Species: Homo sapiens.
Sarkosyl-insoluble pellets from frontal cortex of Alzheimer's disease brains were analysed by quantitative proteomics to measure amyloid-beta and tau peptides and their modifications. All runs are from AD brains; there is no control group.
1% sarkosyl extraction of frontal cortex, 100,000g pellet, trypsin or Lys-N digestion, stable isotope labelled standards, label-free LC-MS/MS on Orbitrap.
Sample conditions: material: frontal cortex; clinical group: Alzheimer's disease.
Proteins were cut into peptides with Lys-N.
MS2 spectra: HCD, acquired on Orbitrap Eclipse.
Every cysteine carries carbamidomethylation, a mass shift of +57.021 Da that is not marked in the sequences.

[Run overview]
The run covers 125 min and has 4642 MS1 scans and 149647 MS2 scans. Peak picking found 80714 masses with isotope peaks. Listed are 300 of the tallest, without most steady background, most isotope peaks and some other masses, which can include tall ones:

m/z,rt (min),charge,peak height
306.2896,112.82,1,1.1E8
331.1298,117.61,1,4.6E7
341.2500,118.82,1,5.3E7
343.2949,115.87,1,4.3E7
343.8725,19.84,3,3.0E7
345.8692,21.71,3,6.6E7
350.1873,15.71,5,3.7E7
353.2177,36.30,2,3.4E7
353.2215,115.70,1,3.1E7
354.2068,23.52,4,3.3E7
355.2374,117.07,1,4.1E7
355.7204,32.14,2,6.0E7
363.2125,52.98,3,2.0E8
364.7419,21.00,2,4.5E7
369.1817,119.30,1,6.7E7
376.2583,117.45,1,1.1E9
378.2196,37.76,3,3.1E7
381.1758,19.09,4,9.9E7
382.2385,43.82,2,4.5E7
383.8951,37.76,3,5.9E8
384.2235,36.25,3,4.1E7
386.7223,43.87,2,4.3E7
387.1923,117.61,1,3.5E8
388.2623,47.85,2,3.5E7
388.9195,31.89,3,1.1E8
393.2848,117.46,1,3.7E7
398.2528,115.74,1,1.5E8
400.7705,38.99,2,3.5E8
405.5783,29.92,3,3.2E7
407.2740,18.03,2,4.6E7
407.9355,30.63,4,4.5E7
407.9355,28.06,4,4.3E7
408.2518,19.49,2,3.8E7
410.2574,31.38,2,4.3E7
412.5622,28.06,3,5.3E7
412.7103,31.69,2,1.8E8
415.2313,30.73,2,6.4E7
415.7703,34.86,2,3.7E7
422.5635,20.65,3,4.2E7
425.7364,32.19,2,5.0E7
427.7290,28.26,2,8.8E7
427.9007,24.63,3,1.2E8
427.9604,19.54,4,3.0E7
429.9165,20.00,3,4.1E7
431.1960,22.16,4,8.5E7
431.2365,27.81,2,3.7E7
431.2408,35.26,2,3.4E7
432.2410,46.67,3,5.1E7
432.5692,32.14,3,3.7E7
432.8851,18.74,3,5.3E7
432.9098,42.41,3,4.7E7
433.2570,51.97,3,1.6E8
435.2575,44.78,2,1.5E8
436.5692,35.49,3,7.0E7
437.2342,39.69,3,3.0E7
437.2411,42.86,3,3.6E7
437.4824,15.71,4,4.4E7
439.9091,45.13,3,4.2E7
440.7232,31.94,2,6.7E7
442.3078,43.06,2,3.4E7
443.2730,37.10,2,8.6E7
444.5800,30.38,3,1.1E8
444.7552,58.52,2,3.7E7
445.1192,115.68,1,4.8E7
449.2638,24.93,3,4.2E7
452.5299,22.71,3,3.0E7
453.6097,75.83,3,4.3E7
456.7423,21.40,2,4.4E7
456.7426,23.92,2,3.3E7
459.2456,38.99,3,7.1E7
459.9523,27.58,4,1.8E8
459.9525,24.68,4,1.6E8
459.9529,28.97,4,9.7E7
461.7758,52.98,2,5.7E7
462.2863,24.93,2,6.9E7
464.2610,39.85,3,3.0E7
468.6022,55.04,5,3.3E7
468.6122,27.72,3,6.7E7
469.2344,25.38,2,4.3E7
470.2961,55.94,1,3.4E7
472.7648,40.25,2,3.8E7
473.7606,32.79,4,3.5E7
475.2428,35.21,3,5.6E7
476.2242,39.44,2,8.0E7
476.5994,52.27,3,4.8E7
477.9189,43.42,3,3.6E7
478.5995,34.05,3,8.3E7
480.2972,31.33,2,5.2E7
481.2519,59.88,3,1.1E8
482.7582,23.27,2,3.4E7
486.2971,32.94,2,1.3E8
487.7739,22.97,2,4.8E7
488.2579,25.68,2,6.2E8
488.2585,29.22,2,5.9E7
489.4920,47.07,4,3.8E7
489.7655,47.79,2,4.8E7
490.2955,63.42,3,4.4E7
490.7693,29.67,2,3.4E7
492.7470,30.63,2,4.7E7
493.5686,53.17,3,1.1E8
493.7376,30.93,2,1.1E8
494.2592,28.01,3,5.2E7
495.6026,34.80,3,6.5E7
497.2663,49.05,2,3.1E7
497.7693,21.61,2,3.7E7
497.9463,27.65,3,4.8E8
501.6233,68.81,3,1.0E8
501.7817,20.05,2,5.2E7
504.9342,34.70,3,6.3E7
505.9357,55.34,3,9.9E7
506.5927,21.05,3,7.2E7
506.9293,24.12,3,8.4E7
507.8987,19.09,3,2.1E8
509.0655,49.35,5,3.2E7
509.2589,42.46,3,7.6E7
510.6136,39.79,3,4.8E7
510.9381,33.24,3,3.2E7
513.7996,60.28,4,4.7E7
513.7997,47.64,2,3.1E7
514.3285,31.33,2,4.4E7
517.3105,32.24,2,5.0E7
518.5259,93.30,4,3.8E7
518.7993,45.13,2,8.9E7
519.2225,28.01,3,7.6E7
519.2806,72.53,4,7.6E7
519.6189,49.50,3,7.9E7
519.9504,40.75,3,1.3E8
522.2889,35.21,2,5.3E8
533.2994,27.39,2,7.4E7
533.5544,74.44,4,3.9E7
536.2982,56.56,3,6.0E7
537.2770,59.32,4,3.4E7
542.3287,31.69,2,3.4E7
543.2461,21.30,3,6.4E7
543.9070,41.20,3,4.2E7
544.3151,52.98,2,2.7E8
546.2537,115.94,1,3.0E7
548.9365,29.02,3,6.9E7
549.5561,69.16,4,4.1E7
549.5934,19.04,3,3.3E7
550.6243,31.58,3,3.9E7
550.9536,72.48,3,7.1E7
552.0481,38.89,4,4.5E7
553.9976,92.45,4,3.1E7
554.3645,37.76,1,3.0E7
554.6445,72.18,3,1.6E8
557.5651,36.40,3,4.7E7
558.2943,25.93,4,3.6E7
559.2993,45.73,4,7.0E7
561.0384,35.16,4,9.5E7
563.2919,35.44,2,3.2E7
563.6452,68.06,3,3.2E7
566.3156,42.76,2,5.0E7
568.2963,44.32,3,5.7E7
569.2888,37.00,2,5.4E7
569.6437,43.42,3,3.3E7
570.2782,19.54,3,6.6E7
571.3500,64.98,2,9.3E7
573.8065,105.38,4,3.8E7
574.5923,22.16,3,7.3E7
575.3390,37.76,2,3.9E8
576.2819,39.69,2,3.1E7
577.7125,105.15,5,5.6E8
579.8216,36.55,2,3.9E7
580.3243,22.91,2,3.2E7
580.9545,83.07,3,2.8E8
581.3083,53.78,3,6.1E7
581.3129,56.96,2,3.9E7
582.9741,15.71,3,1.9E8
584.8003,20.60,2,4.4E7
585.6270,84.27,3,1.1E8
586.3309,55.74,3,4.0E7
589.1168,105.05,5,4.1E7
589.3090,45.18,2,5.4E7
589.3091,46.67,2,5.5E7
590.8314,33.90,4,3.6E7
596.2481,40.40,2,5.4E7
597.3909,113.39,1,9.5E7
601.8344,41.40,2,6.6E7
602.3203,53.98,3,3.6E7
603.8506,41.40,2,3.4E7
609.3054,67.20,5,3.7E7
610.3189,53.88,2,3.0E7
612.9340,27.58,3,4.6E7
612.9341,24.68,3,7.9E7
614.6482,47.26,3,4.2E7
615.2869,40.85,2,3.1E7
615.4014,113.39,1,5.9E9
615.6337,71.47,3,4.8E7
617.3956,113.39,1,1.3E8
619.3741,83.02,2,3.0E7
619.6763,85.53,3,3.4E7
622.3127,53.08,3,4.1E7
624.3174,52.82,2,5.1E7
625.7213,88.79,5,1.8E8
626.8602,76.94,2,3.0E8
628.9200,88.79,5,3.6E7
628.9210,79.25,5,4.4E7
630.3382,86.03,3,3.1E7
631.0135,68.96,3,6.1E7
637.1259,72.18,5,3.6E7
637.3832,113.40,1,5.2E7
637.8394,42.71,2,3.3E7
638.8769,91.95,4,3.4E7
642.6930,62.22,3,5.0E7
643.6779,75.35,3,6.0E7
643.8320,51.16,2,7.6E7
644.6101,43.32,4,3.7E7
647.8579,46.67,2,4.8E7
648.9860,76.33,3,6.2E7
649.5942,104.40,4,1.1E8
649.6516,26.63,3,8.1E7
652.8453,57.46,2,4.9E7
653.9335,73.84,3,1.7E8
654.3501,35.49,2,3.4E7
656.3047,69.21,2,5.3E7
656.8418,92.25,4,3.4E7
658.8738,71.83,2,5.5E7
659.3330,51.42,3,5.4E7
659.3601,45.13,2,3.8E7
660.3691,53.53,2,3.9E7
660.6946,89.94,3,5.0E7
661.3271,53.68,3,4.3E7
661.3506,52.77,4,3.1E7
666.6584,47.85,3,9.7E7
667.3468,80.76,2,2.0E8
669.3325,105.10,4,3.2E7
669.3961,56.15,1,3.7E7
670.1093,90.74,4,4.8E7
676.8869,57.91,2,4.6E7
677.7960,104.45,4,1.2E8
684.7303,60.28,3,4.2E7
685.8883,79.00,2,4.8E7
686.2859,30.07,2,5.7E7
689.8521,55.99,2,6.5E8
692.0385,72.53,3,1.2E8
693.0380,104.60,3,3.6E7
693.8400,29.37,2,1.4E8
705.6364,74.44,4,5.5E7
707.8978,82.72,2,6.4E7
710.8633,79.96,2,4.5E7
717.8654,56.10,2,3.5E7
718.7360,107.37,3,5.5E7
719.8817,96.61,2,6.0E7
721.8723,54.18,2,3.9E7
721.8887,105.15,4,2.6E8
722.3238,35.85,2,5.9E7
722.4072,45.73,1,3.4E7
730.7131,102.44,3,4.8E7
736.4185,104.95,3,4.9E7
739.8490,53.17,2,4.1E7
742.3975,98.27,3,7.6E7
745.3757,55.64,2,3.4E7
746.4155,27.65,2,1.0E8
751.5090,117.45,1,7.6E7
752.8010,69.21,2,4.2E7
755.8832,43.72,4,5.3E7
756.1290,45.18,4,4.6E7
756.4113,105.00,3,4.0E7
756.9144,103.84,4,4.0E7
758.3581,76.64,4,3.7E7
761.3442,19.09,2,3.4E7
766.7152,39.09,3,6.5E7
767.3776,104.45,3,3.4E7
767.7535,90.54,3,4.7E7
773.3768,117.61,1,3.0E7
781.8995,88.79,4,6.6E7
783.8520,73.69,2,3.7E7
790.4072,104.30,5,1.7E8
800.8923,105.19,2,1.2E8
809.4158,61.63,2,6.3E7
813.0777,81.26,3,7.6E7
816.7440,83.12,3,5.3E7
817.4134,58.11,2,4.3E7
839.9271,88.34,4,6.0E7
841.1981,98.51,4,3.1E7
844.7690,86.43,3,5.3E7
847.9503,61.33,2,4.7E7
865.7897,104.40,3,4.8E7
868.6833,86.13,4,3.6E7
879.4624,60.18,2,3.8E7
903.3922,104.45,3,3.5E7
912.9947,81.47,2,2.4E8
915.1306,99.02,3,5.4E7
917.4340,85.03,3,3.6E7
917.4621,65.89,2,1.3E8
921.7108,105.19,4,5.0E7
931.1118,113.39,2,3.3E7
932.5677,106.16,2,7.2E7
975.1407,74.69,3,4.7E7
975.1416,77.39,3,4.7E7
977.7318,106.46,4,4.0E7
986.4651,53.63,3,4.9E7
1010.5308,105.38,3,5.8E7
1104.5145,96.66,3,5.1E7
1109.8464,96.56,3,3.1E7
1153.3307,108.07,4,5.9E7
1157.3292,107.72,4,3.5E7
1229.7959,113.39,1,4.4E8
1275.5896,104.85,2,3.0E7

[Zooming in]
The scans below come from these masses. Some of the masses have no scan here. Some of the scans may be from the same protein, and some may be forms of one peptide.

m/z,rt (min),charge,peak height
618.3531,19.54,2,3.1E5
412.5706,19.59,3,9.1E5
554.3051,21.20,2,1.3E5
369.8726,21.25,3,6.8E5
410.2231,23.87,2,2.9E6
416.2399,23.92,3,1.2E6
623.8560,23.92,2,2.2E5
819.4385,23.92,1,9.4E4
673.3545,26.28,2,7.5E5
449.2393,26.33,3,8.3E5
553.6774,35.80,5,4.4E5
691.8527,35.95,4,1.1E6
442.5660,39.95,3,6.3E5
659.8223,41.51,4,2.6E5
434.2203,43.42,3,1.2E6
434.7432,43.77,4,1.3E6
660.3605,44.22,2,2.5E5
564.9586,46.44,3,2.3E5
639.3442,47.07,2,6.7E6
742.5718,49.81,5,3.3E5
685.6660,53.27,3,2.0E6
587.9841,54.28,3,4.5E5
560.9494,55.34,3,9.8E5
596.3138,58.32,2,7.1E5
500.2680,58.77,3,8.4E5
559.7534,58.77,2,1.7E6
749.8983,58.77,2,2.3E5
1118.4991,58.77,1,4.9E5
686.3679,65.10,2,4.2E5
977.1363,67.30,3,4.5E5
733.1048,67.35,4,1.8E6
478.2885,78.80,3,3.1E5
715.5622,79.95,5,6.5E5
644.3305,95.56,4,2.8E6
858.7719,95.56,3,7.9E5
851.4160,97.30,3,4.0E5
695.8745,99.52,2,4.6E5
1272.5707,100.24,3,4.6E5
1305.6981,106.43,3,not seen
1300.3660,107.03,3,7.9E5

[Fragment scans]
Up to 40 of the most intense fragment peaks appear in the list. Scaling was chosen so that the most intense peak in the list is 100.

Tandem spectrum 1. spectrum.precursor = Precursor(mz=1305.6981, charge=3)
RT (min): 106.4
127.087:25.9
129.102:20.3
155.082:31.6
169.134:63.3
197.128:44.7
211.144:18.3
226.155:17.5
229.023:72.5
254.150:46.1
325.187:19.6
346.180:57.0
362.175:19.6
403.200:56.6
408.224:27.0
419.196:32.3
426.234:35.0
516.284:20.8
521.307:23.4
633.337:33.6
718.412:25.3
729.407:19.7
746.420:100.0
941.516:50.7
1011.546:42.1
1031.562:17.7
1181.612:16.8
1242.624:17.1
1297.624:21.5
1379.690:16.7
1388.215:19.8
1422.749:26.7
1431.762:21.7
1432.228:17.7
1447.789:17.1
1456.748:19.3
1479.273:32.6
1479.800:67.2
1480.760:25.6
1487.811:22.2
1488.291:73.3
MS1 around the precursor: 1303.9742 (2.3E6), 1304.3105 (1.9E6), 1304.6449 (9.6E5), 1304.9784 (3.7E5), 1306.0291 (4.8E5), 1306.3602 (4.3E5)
Proposed sequence: KNSFGVIPSTPLAIHTPLM(ox)PNQSIDVSLPLNTLGPVM, probability 60% / none of these, probability 40%
Interpreted peaks: 254.150 = internal GPV; 325.187 = internal PLN; 346.180 = y3; 403.200 = y4; 426.234 = internal PLNT; 516.284 = y5; 633.337 = b6; 746.420 = b7; 941.516 = y9; 1031.562 = b10; 1422.749 = b27-NH3²⁺; 1479.273 = b28-NH3²⁺; 1487.811 = b28²⁺

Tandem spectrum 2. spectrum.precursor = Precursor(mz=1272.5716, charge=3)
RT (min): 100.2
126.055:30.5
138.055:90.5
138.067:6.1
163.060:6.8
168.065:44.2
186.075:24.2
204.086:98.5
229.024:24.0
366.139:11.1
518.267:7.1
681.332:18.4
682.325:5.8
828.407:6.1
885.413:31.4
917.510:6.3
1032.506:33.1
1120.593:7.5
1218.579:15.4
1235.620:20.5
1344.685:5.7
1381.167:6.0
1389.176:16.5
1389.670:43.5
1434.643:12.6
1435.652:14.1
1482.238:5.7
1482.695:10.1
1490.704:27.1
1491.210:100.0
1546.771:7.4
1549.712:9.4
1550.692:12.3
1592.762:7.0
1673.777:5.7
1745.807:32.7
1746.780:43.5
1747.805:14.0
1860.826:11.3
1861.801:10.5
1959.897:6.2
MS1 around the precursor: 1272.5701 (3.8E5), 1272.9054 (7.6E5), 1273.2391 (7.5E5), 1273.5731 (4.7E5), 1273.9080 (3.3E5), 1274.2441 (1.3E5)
Proposed sequence: KFLNDSIVDPVDSEWFGFYRSGQA carrying about 1038 Da of N-glycan of unsettled composition, probability 90%
Interpreted peaks: 138.055 = HexNAc fragment; 168.065 = HexNAc-2H2O; 186.075 = HexNAc-H2O; 204.086 = HexNAc; 366.139 = HexHexNAc; 518.267 = y5; 681.332 = y6; 828.407 = y7; 885.413 = y8; 917.510 = b8; 1032.506 = y9; 1218.579 = y10; 1389.176 = Y0²⁺; 1389.670 = Y0²⁺ iso1; 1434.643 = y12; 1435.652 = y12 iso1; 1490.704 = Y1²⁺; 1745.807 = b15; 1860.826 = y16; 1959.897 = y17

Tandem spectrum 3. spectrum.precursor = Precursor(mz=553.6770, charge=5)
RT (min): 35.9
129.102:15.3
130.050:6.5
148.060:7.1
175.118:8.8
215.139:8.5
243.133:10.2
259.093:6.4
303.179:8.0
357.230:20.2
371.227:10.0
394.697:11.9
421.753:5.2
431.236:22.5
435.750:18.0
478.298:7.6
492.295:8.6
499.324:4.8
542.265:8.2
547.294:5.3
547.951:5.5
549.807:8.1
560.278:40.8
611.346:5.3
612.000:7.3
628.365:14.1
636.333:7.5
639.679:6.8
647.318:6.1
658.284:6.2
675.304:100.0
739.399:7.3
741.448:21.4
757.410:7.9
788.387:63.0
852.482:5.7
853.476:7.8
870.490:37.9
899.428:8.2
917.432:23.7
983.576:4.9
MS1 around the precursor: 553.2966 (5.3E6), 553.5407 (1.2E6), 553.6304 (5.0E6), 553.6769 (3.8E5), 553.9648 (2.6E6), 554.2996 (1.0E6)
Proposed sequence: KRSAGDALHEGGGGAEDALGPRDVEATK, probability 60% / VLRSWDLSLTEAMLQNM(ox)EAEQQR, probability 5% / none of these, probability 35%
Another sequence also explains some of the peaks.
Interpreted peaks, assuming the first: 129.102 = y1-H2O; 636.333 = y12²⁺; 647.318 = b14²⁺

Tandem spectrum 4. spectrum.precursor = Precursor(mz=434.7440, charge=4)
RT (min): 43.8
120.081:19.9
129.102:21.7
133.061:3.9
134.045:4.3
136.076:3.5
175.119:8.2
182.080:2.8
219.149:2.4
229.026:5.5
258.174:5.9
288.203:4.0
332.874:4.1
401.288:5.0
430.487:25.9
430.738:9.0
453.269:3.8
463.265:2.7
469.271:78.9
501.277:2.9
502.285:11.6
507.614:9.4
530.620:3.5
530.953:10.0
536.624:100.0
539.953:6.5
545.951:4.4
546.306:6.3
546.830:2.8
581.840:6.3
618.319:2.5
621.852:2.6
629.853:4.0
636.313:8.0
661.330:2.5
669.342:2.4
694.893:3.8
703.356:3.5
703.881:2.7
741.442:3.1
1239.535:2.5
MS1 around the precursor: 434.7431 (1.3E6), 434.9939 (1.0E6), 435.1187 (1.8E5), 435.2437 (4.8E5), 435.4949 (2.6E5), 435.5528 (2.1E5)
Proposed sequence: KSDSRASVFSNLRIR, probability 99%
Interpreted peaks: 120.081 = Imm-F; 175.119 = y1; 288.203 = y2; 430.487 = precursor-NH3⁴⁺; 430.738 = precursor-NH3⁴⁺ iso1; 453.269 = y7²⁺; 469.271 = y12³⁺; 507.614 = y13³⁺; 536.624 = y14³⁺; 581.840 = y10²⁺; 694.893 = y12-NH3²⁺; 741.442 = y6-NH3

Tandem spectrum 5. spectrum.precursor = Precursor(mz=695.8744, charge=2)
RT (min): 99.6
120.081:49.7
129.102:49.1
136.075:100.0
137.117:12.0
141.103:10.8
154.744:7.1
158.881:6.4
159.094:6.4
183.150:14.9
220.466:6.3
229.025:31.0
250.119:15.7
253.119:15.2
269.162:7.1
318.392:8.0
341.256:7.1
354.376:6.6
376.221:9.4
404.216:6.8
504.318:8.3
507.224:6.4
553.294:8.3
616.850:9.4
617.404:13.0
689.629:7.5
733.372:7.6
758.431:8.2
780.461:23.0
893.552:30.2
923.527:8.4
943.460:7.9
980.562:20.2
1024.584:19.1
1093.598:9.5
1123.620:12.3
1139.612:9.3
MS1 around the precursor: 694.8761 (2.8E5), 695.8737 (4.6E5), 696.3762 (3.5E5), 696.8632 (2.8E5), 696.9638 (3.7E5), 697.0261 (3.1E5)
Proposed sequence: KLVYLYLMNYA, probability 99%
Interpreted peaks: 136.075 = Imm-Y; 253.119 = y2; 341.256 = b3; 376.221 = internal LVY; 504.318 = b4; 617.404 = b5; 780.461 = b6; 893.552 = b7; 1024.584 = b8

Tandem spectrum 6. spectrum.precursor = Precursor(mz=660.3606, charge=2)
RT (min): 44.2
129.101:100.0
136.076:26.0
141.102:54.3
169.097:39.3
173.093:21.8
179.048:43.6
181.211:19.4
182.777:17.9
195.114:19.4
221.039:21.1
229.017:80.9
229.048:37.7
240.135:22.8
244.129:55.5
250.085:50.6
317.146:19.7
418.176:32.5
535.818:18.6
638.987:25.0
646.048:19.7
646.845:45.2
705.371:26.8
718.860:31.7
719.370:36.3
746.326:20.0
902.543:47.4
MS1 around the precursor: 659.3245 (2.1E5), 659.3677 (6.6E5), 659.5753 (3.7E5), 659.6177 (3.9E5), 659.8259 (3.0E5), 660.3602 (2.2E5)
Proposed sequence: KKATVFLNPAAC, probability 90%
Interpreted peaks: 179.048 = y1; 240.135 = internal PAA; 250.085 = y2; 418.176 = y4; 535.818 = b10²⁺; 902.543 = b8

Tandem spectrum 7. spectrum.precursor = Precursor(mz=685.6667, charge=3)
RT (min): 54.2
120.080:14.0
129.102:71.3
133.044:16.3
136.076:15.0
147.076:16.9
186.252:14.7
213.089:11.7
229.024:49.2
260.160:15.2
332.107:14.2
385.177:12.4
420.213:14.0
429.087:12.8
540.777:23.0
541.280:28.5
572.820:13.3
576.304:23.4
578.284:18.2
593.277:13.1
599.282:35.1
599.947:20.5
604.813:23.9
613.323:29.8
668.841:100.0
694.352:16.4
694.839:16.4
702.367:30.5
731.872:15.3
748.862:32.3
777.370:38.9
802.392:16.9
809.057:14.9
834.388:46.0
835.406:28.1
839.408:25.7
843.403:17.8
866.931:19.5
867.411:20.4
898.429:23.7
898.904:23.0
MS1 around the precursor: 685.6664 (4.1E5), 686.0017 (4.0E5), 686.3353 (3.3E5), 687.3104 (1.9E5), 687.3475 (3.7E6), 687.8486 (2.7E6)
Proposed sequence: KEIQGNSTFPNNFGFNIQ, probability 60% / none of these, probability 40%
Interpreted peaks: 120.080 = Imm-F; 147.076 = y1; 260.160 = y2; 578.284 = y5; 839.408 = y7; 898.429 = b16²⁺

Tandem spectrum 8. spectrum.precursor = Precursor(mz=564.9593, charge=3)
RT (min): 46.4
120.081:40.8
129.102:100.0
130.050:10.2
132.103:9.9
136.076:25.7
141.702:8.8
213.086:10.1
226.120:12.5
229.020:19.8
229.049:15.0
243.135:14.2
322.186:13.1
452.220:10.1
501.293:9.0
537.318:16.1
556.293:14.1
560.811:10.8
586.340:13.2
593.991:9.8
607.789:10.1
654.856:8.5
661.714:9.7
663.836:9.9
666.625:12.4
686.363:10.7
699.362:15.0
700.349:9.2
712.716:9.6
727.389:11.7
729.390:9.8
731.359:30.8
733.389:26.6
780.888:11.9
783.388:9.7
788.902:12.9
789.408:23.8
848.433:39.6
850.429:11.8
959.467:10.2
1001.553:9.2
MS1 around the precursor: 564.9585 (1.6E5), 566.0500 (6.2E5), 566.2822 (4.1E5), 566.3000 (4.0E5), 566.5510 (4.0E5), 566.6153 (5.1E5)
Proposed sequence: KKSEEEIDFLRSNP isolated at M+1, probability 90%
Interpreted peaks: 120.081 = Imm-F; 129.102 = b2²⁺; 213.086 = y2-NH3; 243.135 = internal EI; 586.340 = y5; 731.359 = b6; 733.389 = y6; 788.902 = b13²⁺; 789.408 = b13²⁺ iso1; 848.433 = y7; 959.467 = b8

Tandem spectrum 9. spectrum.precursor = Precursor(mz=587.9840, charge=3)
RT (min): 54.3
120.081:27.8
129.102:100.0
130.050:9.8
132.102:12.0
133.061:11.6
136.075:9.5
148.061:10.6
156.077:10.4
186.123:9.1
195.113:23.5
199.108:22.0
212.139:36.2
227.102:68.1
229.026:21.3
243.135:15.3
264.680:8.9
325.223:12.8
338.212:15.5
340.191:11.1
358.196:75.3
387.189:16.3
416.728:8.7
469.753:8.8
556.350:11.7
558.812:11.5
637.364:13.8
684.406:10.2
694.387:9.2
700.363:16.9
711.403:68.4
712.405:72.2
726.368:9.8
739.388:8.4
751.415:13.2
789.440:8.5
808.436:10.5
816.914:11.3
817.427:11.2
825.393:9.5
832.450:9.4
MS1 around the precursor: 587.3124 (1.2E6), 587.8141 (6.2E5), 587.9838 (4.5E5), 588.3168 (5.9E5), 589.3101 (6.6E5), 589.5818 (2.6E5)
Proposed sequence: KKGEIFELKAELNNE, probability 90%
Interpreted peaks: 120.081 = Imm-F; 129.102 = b2²⁺; 130.050 = y1-H2O; 148.061 = y1; 416.728 = b7²⁺; 556.350 = b5; 637.364 = b11²⁺; 817.427 = y14²⁺; 832.450 = b7

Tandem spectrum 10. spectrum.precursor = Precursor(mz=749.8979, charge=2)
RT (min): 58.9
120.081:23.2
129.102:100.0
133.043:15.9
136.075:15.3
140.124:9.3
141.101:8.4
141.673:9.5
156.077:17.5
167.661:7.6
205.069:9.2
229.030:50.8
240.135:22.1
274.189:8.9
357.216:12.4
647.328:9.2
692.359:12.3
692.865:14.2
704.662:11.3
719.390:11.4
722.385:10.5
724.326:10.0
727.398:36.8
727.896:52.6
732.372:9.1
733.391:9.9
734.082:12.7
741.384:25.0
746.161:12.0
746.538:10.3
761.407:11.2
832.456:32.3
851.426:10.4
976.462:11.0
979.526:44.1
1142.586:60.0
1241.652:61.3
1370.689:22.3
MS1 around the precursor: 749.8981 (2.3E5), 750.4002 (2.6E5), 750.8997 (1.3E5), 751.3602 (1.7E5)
Proposed sequence: KEVYFAERVTSLG, probability 99%
Interpreted peaks: 120.081 = Imm-F; 136.075 = Imm-Y; 240.135 = b2-H2O; 357.216 = b3; 647.328 = b11-NH3²⁺; 741.384 = precursor-NH3²⁺; 761.407 = y7; 832.456 = y8; 979.526 = y9; 1142.586 = y10; 1241.652 = y11; 1370.689 = y12

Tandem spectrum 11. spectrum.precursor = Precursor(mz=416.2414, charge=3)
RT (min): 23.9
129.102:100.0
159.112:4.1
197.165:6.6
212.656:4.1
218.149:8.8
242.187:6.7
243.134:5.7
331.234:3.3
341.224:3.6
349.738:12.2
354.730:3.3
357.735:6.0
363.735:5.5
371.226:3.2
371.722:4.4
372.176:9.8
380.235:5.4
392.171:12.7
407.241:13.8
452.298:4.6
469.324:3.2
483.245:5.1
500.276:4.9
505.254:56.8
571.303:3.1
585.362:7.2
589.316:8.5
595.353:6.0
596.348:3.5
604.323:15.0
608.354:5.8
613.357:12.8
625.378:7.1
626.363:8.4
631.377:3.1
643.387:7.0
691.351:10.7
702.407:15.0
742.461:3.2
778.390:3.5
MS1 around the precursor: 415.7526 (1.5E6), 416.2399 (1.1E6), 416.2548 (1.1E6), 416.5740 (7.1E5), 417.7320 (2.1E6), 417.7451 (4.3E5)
Proposed sequence: KRLASSVLRCG, probability 99%
Interpreted peaks: 392.171 = y3; 452.298 = b4-NH3; 469.324 = b4; 505.254 = y4; 604.323 = y5; 625.378 = b6-H2O; 626.363 = b6-NH3; 643.387 = b6; 691.351 = y6; 742.461 = b7; 778.390 = y7

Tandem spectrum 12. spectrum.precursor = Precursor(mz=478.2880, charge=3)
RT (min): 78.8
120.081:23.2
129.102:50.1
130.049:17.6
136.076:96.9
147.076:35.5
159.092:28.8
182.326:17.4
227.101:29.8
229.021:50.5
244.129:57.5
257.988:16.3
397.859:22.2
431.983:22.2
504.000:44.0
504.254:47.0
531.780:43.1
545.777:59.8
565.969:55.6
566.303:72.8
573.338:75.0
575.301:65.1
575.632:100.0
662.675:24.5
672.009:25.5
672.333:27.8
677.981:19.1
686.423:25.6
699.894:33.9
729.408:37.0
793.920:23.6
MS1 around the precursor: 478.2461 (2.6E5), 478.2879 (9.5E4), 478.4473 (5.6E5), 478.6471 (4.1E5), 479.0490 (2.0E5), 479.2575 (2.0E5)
Proposed sequence: no reliable match

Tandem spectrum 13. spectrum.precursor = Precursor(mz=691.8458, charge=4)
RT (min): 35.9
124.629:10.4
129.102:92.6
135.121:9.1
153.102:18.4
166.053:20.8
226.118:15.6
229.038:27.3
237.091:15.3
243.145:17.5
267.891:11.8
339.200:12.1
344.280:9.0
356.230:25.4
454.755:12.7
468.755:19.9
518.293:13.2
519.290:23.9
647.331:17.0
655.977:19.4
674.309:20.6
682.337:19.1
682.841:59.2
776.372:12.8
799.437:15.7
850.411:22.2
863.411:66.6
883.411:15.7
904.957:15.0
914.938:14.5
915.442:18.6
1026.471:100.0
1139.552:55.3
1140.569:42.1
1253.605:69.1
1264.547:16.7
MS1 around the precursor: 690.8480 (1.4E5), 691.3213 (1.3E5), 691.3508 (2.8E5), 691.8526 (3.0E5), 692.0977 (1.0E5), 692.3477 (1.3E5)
Proposed sequence: KRSAGDALHEGGGGAEDALGPRDVEATK, probability 60% / none of these, probability 40%
Interpreted peaks: 129.102 = y1-H2O; 468.755 = b9²⁺; 647.331 = b14²⁺; 655.977 = y20³⁺; 682.841 = b15²⁺; 799.437 = b8; 850.411 = y18²⁺; 914.938 = y19²⁺; 915.442 = y19²⁺ iso1
Probably co-isolated: KNIYSEELRET/2 at m/z 691.35, with 243.145 = b2; 356.230 = b3; 518.293 = y4; 519.290 = b4; 863.411 = y7; 1026.471 = y8; 1253.605 = y10

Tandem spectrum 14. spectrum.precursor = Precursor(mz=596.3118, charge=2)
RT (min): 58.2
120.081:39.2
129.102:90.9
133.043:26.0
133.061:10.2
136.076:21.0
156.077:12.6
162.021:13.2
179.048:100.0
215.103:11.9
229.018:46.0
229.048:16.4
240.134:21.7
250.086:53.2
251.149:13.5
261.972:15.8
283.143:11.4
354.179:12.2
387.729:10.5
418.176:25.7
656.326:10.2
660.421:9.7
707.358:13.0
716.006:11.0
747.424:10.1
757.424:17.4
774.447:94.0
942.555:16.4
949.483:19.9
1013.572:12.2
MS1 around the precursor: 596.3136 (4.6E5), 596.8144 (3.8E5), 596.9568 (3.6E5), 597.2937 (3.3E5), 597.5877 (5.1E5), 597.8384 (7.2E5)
Against scan 6, the neutral mass is about 128.10 Da lighter. Shared peaks include that scan's y1, y2 and y4. Shifted by that mass: scan 6's b8 to 774.447 (b7 here).
Proposed sequence: KATVFLNPAAC, probability 90%
Interpreted peaks: 120.081 = Imm-F; 133.043 = Imm-C(cam); 179.048 = y1; 240.134 = internal PAA; 250.086 = y2; 354.179 = internal NPAA; 387.729 = b7²⁺; 418.176 = y4; 757.424 = b7-NH3; 774.447 = b7; 1013.572 = b10

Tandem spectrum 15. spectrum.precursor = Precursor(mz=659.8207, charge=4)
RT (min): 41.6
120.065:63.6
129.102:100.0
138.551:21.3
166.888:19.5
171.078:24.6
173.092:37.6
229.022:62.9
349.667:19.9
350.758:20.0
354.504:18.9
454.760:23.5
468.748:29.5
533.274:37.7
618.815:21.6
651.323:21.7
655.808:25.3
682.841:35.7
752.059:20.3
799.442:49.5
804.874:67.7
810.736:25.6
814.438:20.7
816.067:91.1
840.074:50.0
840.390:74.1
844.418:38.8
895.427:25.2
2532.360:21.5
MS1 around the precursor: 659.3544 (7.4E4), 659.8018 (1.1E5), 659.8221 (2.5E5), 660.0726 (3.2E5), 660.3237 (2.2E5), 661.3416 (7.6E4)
Proposed sequence: KRSAGDALHEGGGGAEDALGPRDVEAT, probability 90%
Interpreted peaks: 120.065 = y1; 173.092 = y2-H2O; 468.748 = b9²⁺; 533.274 = b10²⁺; 618.815 = b13²⁺; 682.841 = b15²⁺; 799.442 = b8; 804.874 = b17²⁺; 816.067 = b25³⁺; 840.390 = b18²⁺; 844.418 = y8

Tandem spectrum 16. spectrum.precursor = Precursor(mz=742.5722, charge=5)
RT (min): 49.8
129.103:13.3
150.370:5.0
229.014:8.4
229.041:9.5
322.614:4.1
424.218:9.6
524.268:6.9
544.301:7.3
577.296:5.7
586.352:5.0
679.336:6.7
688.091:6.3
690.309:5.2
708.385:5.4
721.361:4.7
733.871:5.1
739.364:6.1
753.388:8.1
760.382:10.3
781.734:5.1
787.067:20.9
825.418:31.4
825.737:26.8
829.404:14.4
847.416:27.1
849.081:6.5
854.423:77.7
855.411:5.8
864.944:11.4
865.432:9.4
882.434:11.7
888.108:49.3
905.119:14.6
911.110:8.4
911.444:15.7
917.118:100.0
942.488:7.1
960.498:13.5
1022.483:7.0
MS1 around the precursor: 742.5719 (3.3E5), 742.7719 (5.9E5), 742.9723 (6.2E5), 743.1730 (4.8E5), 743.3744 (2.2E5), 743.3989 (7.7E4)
Proposed sequence: KSQSLTN(deam)SLSTSDTSQRGTPSEDEAKAETIRNLR, probability 70% / KSQ(deam)SLTNSLSTSDTSQRGTPSEDEAKAETIRNLR, probability 10% / none of these, probability 20%
Too few site-determining ions to place the modification firmly.
Interpreted peaks, assuming the first: 424.218 = b8²⁺; 524.268 = b10²⁺; 544.301 = b5; 586.352 = y10²⁺; 708.385 = y12²⁺; 753.388 = y20³⁺; 760.382 = b7; 787.067 = y21³⁺; 825.418 = y22³⁺; 829.404 = b8-H2O; 847.416 = b8; 854.423 = y23³⁺; 864.944 = y15²⁺; 888.108 = y24³⁺; 917.118 = y25³⁺; 942.488 = b9-H2O; 960.498 = b9

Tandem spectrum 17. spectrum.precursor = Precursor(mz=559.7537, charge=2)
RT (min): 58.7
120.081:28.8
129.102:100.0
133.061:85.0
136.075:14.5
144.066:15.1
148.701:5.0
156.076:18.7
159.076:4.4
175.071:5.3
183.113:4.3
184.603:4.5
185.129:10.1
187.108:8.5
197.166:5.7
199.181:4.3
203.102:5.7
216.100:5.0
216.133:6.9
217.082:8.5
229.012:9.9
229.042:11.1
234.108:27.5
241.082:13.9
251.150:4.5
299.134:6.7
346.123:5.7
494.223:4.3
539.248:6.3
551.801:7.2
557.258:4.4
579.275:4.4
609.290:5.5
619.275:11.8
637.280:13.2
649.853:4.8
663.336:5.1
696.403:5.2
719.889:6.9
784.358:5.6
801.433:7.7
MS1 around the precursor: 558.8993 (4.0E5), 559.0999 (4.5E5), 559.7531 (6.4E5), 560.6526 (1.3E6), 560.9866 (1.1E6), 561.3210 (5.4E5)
Proposed sequence: (ac)-TDSKYFTTN, probability 90%
Interpreted peaks: 120.081 = Imm-F; 133.061 = y1; 136.075 = Imm-Y; 144.066 = b1; 203.102 = internal TT; 216.100 = y2-H2O; 216.133 = internal SK; 217.082 = y2-NH3; 234.108 = y2; 241.082 = b2-H2O; 346.123 = b3; 494.223 = internal DSKY; 609.290 = a5; 619.275 = b5-H2O; 637.280 = b5; 784.358 = b6

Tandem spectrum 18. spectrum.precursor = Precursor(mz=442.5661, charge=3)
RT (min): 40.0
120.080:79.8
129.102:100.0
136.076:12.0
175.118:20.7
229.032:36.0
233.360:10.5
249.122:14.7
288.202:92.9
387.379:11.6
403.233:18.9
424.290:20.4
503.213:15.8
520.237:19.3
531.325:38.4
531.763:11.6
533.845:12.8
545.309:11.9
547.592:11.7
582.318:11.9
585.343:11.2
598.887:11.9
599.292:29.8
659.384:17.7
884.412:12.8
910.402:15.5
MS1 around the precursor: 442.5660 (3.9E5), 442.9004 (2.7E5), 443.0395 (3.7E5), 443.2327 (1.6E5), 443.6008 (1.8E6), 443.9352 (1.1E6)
Proposed sequence: KFEDFQKDLR, probability 99%
Interpreted peaks: 120.080 = Imm-F; 175.118 = y1; 288.202 = y2; 403.233 = y3; 503.213 = b4-NH3; 520.237 = b4; 531.325 = y4; 599.292 = y9²⁺; 659.384 = y5

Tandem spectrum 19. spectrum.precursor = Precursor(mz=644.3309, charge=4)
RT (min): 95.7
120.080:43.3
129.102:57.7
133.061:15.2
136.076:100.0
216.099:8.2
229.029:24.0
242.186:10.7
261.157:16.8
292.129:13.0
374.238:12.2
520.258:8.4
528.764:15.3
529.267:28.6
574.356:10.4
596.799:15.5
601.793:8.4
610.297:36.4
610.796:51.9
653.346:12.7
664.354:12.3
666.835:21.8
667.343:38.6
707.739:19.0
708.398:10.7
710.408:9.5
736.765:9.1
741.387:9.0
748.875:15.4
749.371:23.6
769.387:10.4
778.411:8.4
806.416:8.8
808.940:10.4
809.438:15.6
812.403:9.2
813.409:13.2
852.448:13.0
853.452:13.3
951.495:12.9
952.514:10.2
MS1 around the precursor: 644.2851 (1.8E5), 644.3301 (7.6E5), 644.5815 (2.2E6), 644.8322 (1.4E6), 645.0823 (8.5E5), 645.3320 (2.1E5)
Proposed sequence: KCRAPEVSQYIYQVYDSILKN, probability 90%
Interpreted peaks: 133.061 = y1; 136.076 = Imm-Y; 261.157 = y2; 374.238 = y3; 520.258 = b9-NH3²⁺; 528.764 = b9²⁺; 574.356 = y5; 601.793 = b10-NH3²⁺; 610.297 = b10²⁺; 610.796 = b10²⁺ iso1; 666.835 = b11²⁺; 812.403 = b13²⁺; 852.448 = y7; 853.452 = y7 iso1

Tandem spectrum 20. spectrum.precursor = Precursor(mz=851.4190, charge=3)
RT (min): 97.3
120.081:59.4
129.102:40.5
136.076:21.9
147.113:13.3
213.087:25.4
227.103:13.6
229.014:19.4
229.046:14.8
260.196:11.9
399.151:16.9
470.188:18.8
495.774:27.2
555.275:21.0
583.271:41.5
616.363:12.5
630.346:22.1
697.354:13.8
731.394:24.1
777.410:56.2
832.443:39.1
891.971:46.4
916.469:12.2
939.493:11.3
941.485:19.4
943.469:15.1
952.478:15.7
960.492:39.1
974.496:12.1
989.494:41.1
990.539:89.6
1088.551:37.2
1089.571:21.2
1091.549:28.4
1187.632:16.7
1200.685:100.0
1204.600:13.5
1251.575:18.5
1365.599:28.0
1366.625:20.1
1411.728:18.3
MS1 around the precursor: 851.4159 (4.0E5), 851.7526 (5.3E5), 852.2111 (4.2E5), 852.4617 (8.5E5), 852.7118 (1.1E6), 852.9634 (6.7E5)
Proposed sequence: KDVSSLFPDVVNCMQTDNLELK, probability 99%
Interpreted peaks: 120.081 = Imm-F; 129.102 = y1-H2O; 147.113 = y1; 213.087 = internal PD; 227.103 = b2-NH3; 260.196 = y2; 616.363 = y5; 630.346 = b6; 731.394 = y6; 777.410 = b7; 832.443 = y7; 943.469 = y8-NH3; 960.492 = y8; 989.494 = b9; 1088.551 = b10; 1091.549 = y9; 1187.632 = b11; 1251.575 = y10; 1365.599 = y11

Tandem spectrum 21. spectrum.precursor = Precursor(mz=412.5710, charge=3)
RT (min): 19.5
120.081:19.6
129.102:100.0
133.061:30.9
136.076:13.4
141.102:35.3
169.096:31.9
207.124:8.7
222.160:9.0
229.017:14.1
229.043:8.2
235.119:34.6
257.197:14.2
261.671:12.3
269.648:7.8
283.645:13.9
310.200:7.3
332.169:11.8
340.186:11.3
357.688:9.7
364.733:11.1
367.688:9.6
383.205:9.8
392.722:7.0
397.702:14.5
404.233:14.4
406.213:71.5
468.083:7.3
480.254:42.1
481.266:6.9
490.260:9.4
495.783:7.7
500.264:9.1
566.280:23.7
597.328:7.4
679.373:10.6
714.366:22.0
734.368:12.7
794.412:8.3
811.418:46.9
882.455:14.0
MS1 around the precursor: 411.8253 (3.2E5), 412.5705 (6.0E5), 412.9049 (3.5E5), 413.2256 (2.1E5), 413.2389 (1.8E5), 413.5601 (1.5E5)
Proposed sequence: KKPAPPHPHLN, probability 99%
Interpreted peaks: 129.102 = b2²⁺; 133.061 = y1; 141.102 = internal PA-CO; 169.096 = internal PA; 207.124 = internal PH-CO; 235.119 = internal PH; 257.197 = b2; 261.671 = b5²⁺; 310.200 = b6²⁺; 332.169 = internal PPH; 357.688 = y6²⁺; 383.205 = y3; 397.702 = y7-NH3²⁺; 406.213 = y7²⁺; 480.254 = y4; 490.260 = y9²⁺; 495.783 = b9²⁺; 566.280 = internal PPHPH; 714.366 = y6; 811.418 = y7; 882.455 = y8

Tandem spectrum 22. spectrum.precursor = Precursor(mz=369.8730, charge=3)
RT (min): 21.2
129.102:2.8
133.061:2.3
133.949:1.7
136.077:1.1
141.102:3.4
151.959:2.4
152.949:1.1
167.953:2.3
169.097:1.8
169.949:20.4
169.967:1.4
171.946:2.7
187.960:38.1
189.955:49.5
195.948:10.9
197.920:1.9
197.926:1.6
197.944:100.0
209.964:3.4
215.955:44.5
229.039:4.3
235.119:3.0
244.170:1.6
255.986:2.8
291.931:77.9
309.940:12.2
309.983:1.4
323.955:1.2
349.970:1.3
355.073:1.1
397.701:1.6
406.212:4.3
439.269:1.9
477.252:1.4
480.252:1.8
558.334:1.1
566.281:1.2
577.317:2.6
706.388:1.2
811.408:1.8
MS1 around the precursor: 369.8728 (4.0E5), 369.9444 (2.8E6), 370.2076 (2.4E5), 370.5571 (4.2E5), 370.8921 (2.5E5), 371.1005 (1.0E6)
Against scan 21, the neutral mass is about 128.09 Da lighter. Recurring here: scan 21's y1, y4, y7 and y7²⁺.
Proposed sequence: KPAPPHPHLN, probability 90%
Interpreted peaks: 133.061 = y1; 397.701 = y7-NH3²⁺; 406.212 = y7²⁺; 480.252 = y4; 811.408 = y7

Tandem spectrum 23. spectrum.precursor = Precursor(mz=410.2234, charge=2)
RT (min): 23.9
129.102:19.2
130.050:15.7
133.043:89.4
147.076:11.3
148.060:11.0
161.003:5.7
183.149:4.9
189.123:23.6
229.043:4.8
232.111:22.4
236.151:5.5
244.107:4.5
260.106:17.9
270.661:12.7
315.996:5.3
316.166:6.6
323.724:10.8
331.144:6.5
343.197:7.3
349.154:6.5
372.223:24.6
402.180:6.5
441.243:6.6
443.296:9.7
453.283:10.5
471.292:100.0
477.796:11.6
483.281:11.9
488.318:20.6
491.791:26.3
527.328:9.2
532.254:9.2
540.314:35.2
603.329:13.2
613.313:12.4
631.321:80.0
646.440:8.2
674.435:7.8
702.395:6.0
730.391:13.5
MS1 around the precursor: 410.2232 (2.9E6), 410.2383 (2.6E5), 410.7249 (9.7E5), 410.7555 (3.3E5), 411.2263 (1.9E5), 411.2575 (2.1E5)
Proposed sequence: KTAAVCVA, probability 95%
Interpreted peaks: 133.043 = Imm-C(cam); 189.123 = y2; 236.151 = b5²⁺; 316.166 = b6²⁺; 331.144 = y3-H2O; 343.197 = internal TAAV; 349.154 = y3; 372.223 = b4; 402.180 = internal AAVC; 443.296 = a5; 453.283 = b5-H2O; 471.292 = b5; 603.329 = a6; 613.313 = b6-H2O; 631.321 = b6; 702.395 = a7; 730.391 = b7

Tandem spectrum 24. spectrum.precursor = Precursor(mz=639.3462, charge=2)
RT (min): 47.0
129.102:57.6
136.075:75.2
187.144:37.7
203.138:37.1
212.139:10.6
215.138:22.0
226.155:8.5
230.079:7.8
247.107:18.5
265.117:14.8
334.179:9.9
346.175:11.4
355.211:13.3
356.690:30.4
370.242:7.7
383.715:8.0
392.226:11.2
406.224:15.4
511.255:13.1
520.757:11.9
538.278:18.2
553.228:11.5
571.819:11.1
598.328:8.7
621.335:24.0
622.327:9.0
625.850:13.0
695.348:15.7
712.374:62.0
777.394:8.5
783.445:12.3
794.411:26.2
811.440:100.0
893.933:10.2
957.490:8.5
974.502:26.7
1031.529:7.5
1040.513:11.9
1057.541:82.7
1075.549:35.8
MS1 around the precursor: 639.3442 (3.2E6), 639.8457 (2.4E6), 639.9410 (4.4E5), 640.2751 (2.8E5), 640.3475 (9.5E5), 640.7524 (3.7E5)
Proposed sequence: KLQNNNVYTIA, probability 99%
Interpreted peaks: 136.075 = Imm-Y; 187.144 = internal TI-CO; 203.138 = y2; 215.138 = internal TI; 247.107 = internal YT-H2O; 265.117 = internal YT; 356.690 = b6²⁺; 370.242 = b3; 406.224 = b7²⁺; 538.278 = b9²⁺; 598.328 = b5; 695.348 = b6-NH3; 712.374 = b6; 783.445 = a7; 811.440 = b7; 974.502 = b8; 1057.541 = b9-H2O; 1075.549 = b9

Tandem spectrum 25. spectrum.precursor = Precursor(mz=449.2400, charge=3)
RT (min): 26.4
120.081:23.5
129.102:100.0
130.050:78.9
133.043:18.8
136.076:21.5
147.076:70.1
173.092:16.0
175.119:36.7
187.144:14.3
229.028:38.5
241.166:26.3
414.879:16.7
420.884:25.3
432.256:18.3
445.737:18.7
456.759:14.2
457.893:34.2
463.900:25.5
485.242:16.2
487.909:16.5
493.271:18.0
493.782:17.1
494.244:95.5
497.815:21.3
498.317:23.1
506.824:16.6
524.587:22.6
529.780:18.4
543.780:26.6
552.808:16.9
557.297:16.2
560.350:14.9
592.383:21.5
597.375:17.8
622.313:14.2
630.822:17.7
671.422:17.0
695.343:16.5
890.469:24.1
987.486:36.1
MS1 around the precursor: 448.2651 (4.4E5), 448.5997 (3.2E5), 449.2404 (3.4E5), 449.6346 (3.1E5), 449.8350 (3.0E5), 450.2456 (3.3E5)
Proposed sequence: KQRESAATDVLQ, probability 90%
Interpreted peaks: 120.081 = b2-H2O²⁺; 130.050 = y1-NH3; 147.076 = y1; 485.242 = b9-H2O²⁺; 494.244 = b9²⁺; 543.780 = b10²⁺; 557.297 = y5-H2O; 987.486 = b9

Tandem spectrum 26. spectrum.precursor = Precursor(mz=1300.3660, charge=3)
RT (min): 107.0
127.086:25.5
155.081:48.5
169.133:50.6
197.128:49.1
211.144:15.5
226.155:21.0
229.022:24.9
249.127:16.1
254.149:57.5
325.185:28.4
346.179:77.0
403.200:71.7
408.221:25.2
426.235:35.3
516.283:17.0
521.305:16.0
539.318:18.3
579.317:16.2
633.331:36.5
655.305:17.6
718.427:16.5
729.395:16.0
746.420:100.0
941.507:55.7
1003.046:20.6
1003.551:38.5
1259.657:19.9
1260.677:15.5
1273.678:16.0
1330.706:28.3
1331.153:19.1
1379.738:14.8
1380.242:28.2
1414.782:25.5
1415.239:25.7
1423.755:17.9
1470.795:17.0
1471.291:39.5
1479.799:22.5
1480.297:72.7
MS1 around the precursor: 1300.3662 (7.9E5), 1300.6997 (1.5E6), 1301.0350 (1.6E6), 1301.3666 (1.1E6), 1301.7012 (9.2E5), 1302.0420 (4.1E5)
Proposed sequence: KNSFGVIPSTPLAIHTPLMPNQSIDVSLPLNTLGPVM, probability 90%
Interpreted peaks: 249.127 = y2; 254.149 = internal GPV; 325.185 = internal PLN; 346.179 = y3; 403.200 = y4; 426.235 = internal PLNT; 516.283 = y5; 539.318 = internal PLNTL; 633.331 = b6; 655.305 = internal PNQSID; 718.427 = a7; 729.395 = b7-NH3; 746.420 = b7; 941.507 = y9; 1003.046 = b19²⁺; 1003.551 = b19²⁺ iso1; 1379.738 = b26²⁺; 1380.242 = b26²⁺ iso1; 1470.795 = b28-H2O²⁺; 1471.291 = b28-NH3²⁺; 1479.799 = b28²⁺; 1480.297 = b28²⁺ iso1

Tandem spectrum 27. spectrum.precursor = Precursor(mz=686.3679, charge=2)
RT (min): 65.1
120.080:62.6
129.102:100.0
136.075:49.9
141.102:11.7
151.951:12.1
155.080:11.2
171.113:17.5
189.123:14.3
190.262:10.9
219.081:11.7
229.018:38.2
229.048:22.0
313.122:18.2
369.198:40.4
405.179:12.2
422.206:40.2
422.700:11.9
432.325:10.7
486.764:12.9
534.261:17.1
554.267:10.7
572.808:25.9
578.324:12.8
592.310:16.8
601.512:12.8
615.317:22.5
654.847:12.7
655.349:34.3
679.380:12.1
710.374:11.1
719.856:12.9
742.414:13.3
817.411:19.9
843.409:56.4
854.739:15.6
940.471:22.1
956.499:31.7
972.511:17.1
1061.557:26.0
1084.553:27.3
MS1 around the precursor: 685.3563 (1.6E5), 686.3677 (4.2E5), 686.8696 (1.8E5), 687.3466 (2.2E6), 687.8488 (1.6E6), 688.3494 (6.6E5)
Proposed sequence: KM(ox)EPLNNLQVAV, probability 99%
Interpreted peaks: 171.113 = y2-H2O; 189.123 = y2; 405.179 = b3; 422.206 = b7²⁺; 534.261 = b9-NH3²⁺; 592.310 = b10²⁺; 615.317 = b5; 843.409 = b7; 956.499 = b8; 1084.553 = b9

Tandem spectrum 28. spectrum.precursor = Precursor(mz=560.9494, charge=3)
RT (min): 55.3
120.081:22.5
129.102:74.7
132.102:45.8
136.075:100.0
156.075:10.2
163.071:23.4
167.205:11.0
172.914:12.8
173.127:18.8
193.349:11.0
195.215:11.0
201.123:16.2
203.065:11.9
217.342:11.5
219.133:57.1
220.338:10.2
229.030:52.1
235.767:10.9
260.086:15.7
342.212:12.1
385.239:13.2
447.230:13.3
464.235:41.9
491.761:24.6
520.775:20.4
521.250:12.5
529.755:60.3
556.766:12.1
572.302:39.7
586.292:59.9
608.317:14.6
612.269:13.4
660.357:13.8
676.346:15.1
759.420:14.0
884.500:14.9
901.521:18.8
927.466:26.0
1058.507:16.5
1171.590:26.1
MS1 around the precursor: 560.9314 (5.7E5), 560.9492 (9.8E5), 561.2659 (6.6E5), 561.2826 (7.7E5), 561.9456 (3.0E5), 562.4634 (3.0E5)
Proposed sequence: KRNVEGQDMLYQSL, probability 90%
Interpreted peaks: 132.102 = y1; 136.075 = Imm-Y; 201.123 = y2-H2O; 219.133 = y2; 464.235 = b8²⁺; 521.250 = b9-NH3²⁺; 529.755 = b9²⁺; 586.292 = b10²⁺; 927.466 = b8; 1058.507 = b9; 1171.590 = b10

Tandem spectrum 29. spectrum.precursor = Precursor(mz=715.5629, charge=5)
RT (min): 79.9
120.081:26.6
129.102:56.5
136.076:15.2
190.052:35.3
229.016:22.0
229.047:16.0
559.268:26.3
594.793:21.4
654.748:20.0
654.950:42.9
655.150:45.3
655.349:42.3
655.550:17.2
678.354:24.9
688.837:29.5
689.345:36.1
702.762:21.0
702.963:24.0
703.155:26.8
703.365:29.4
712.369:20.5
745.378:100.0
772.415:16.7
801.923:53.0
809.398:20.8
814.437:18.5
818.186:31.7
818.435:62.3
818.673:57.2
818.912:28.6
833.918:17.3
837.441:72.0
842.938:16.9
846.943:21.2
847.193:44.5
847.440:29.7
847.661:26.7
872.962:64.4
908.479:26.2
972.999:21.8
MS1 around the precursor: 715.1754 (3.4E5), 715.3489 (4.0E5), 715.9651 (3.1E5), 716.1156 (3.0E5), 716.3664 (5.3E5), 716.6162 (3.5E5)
Proposed sequence: no reliable match

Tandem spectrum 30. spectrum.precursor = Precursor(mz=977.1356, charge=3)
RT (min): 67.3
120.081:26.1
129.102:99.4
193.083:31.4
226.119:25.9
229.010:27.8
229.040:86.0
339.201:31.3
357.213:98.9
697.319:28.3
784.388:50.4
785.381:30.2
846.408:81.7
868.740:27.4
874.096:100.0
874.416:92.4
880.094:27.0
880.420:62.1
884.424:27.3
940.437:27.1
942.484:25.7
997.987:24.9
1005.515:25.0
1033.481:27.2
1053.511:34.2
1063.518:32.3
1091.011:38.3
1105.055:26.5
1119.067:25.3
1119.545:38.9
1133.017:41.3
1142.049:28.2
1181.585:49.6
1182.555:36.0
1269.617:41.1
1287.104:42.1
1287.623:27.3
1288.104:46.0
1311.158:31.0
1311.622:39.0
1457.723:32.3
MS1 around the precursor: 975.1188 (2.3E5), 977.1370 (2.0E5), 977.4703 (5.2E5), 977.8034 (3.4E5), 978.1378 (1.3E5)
Proposed sequence: KDIPNENELQFQIKECHLNADTVSS, probability 90%
Interpreted peaks: 120.081 = Imm-F; 193.083 = y2; 226.119 = b2-H2O; 339.201 = b3-H2O; 357.213 = b3; 697.319 = internal PNENEL; 940.437 = b8; 1053.511 = b9; 1119.067 = b18²⁺; 1181.585 = b10; 1287.104 = y22²⁺; 1311.622 = b11-NH3

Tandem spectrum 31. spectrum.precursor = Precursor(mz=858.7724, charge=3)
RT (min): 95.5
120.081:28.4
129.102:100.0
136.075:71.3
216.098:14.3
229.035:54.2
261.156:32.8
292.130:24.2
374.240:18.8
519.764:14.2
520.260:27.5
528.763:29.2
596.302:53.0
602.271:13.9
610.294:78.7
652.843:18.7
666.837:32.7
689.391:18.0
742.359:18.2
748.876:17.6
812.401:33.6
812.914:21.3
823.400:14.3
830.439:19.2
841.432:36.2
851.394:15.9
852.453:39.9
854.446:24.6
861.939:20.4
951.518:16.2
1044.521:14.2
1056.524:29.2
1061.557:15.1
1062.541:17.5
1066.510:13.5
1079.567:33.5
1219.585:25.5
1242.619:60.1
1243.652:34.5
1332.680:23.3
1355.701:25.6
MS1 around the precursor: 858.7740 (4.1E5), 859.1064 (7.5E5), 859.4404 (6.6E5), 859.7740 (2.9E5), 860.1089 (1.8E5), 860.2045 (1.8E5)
Same neutral mass as scan 19, in a different charge state and at about the same time. The peaks in common include scan 19's b9²⁺, b10²⁺, b11²⁺, b13²⁺, y2, y3 and y7.
Proposed sequence: KCRAPEVSQYIYQVYDSILKN, probability 99%
Interpreted peaks: 136.075 = Imm-Y; 216.098 = internal SQ; 261.156 = y2; 292.130 = internal QY; 374.240 = y3; 519.764 = b9-H2O²⁺; 520.260 = b9-NH3²⁺; 528.763 = b9²⁺; 596.302 = b5-NH3; 610.294 = b10²⁺; 666.837 = b11²⁺; 689.391 = y6; 742.359 = b6; 812.401 = b13²⁺; 841.432 = b7; 852.453 = y7; 861.939 = b14²⁺; 951.518 = y8; 1056.524 = b9; 1061.557 = y9-H2O; 1062.541 = y9-NH3; 1079.567 = y9; 1219.585 = b10; 1242.619 = y10; 1332.680 = b11; 1355.701 = y11

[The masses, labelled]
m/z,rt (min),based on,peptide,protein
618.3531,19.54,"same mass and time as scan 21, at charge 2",KKPAPPHPHLN,SYN3
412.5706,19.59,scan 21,KKPAPPHPHLN,SYN3
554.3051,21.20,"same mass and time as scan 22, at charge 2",KPAPPHPHLN,SYN3
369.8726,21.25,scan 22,KPAPPHPHLN,SYN3
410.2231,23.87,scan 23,KTAAVCVA,AP2B1 (or a close relative)
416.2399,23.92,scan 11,KRLASSVLRCG,RPL19
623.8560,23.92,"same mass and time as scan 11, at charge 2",KRLASSVLRCG,RPL19
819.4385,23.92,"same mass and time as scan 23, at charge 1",KTAAVCVA,AP2B1 (or a close relative)
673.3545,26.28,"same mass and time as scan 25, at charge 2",KQRESAATDVLQ,DNAJC11
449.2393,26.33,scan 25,KQRESAATDVLQ,DNAJC11
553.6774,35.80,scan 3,KRSAGDALHEGGGGAEDALGPRDVEATK (uncertain),"FMN2, if the peptide is right"
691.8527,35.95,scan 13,KRSAGDALHEGGGGAEDALGPRDVEATK (uncertain),"FMN2, if the peptide is right"
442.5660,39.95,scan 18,KFEDFQKDLR,FMN2
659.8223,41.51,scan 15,KRSAGDALHEGGGGAEDALGPRDVEAT,FMN2
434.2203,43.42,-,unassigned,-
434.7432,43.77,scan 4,KSDSRASVFSNLRIR,FMN2
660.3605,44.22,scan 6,KKATVFLNPAAC,AGK
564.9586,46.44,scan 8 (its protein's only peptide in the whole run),KKSEEEIDFLRSNP isolated at M+1,EIF3L (rests on one peptide)
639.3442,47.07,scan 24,KLQNNNVYTIA,AP2B1
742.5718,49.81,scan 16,KSQSLTN(deam)SLSTSDTSQRGTPSEDEAKAETIRNLR (site uncertain),SYN3
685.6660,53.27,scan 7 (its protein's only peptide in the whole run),KEIQGNSTFPNNFGFNIQ (uncertain),"PCDHB13, if the peptide is right (rests on one peptide)"
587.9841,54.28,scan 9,KKGEIFELKAELNNE,AP2B1
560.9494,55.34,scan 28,KRNVEGQDMLYQSL,AP2B1 (or a close relative)
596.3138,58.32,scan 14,KATVFLNPAAC,AGK
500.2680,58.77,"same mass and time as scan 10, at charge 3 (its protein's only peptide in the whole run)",KEVYFAERVTSLG,CRIP1 (rests on one peptide)
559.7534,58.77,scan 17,(ac)-TDSKYFTTN,AP2B1
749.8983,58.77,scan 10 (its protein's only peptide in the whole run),KEVYFAERVTSLG,CRIP1 (rests on one peptide)
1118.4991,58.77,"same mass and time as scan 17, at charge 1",(ac)-TDSKYFTTN,AP2B1
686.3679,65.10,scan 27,KM(ox)EPLNNLQVAV,AP2B1 (or a close relative)
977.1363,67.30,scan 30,KDIPNENELQFQIKECHLNADTVSS,AP2B1
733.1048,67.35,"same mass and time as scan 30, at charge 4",KDIPNENELQFQIKECHLNADTVSS,AP2B1
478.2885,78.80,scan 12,unassigned,-
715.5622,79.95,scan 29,unassigned,-
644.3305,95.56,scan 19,KCRAPEVSQYIYQVYDSILKN,AP2B1
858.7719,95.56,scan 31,KCRAPEVSQYIYQVYDSILKN,AP2B1
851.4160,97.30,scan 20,KDVSSLFPDVVNCMQTDNLELK,AP2B1
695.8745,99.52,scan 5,KLVYLYLMNYA,AP2B1 (or a close relative)
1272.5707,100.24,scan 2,"KFLNDSIVDPVDSEWFGFYRSGQA with an N-glycan of about 1038 Da, composition not settled",PPT1
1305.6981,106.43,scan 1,KNSFGVIPSTPLAIHTPLM(ox)PNQSIDVSLPLNTLGPVM (uncertain),"AP2B1, if the peptide is right"
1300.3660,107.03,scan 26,KNSFGVIPSTPLAIHTPLMPNQSIDVSLPLNTLGPVM,AP2B1

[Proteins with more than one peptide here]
- Scans 4, 15 and 18: 3 peptides of Formin-2 (FMN2, Q9NZ56). These scans cover residues 9-35, 67-81 and 1572-1581 of its 1722 residues. Scans 3 and 13 may belong here too.
- Scans 5, 9, 17, 19, 20, 23, 24, 26, 27, 28, 30 and 31: 11 peptides of AP-2 complex subunit beta (AP2B1, P63010). These scans cover residues 2-25, 45-77, 139-146, 759-807, 842-891 and 917-937 of its 937 residues. 4 of the peptides could also come from a close relative. Scan 1 may belong here too.
- Scans 6 and 14: 2 peptides of Acylglycerol kinase, mitochondrial (AGK, Q53H12). These scans cover residues 61-72 of its 422 residues.
- Scans 16, 21 and 22: 3 peptides of Synapsin-3 (SYN3, O14994). These scans cover residues 527-571 of its 580 residues.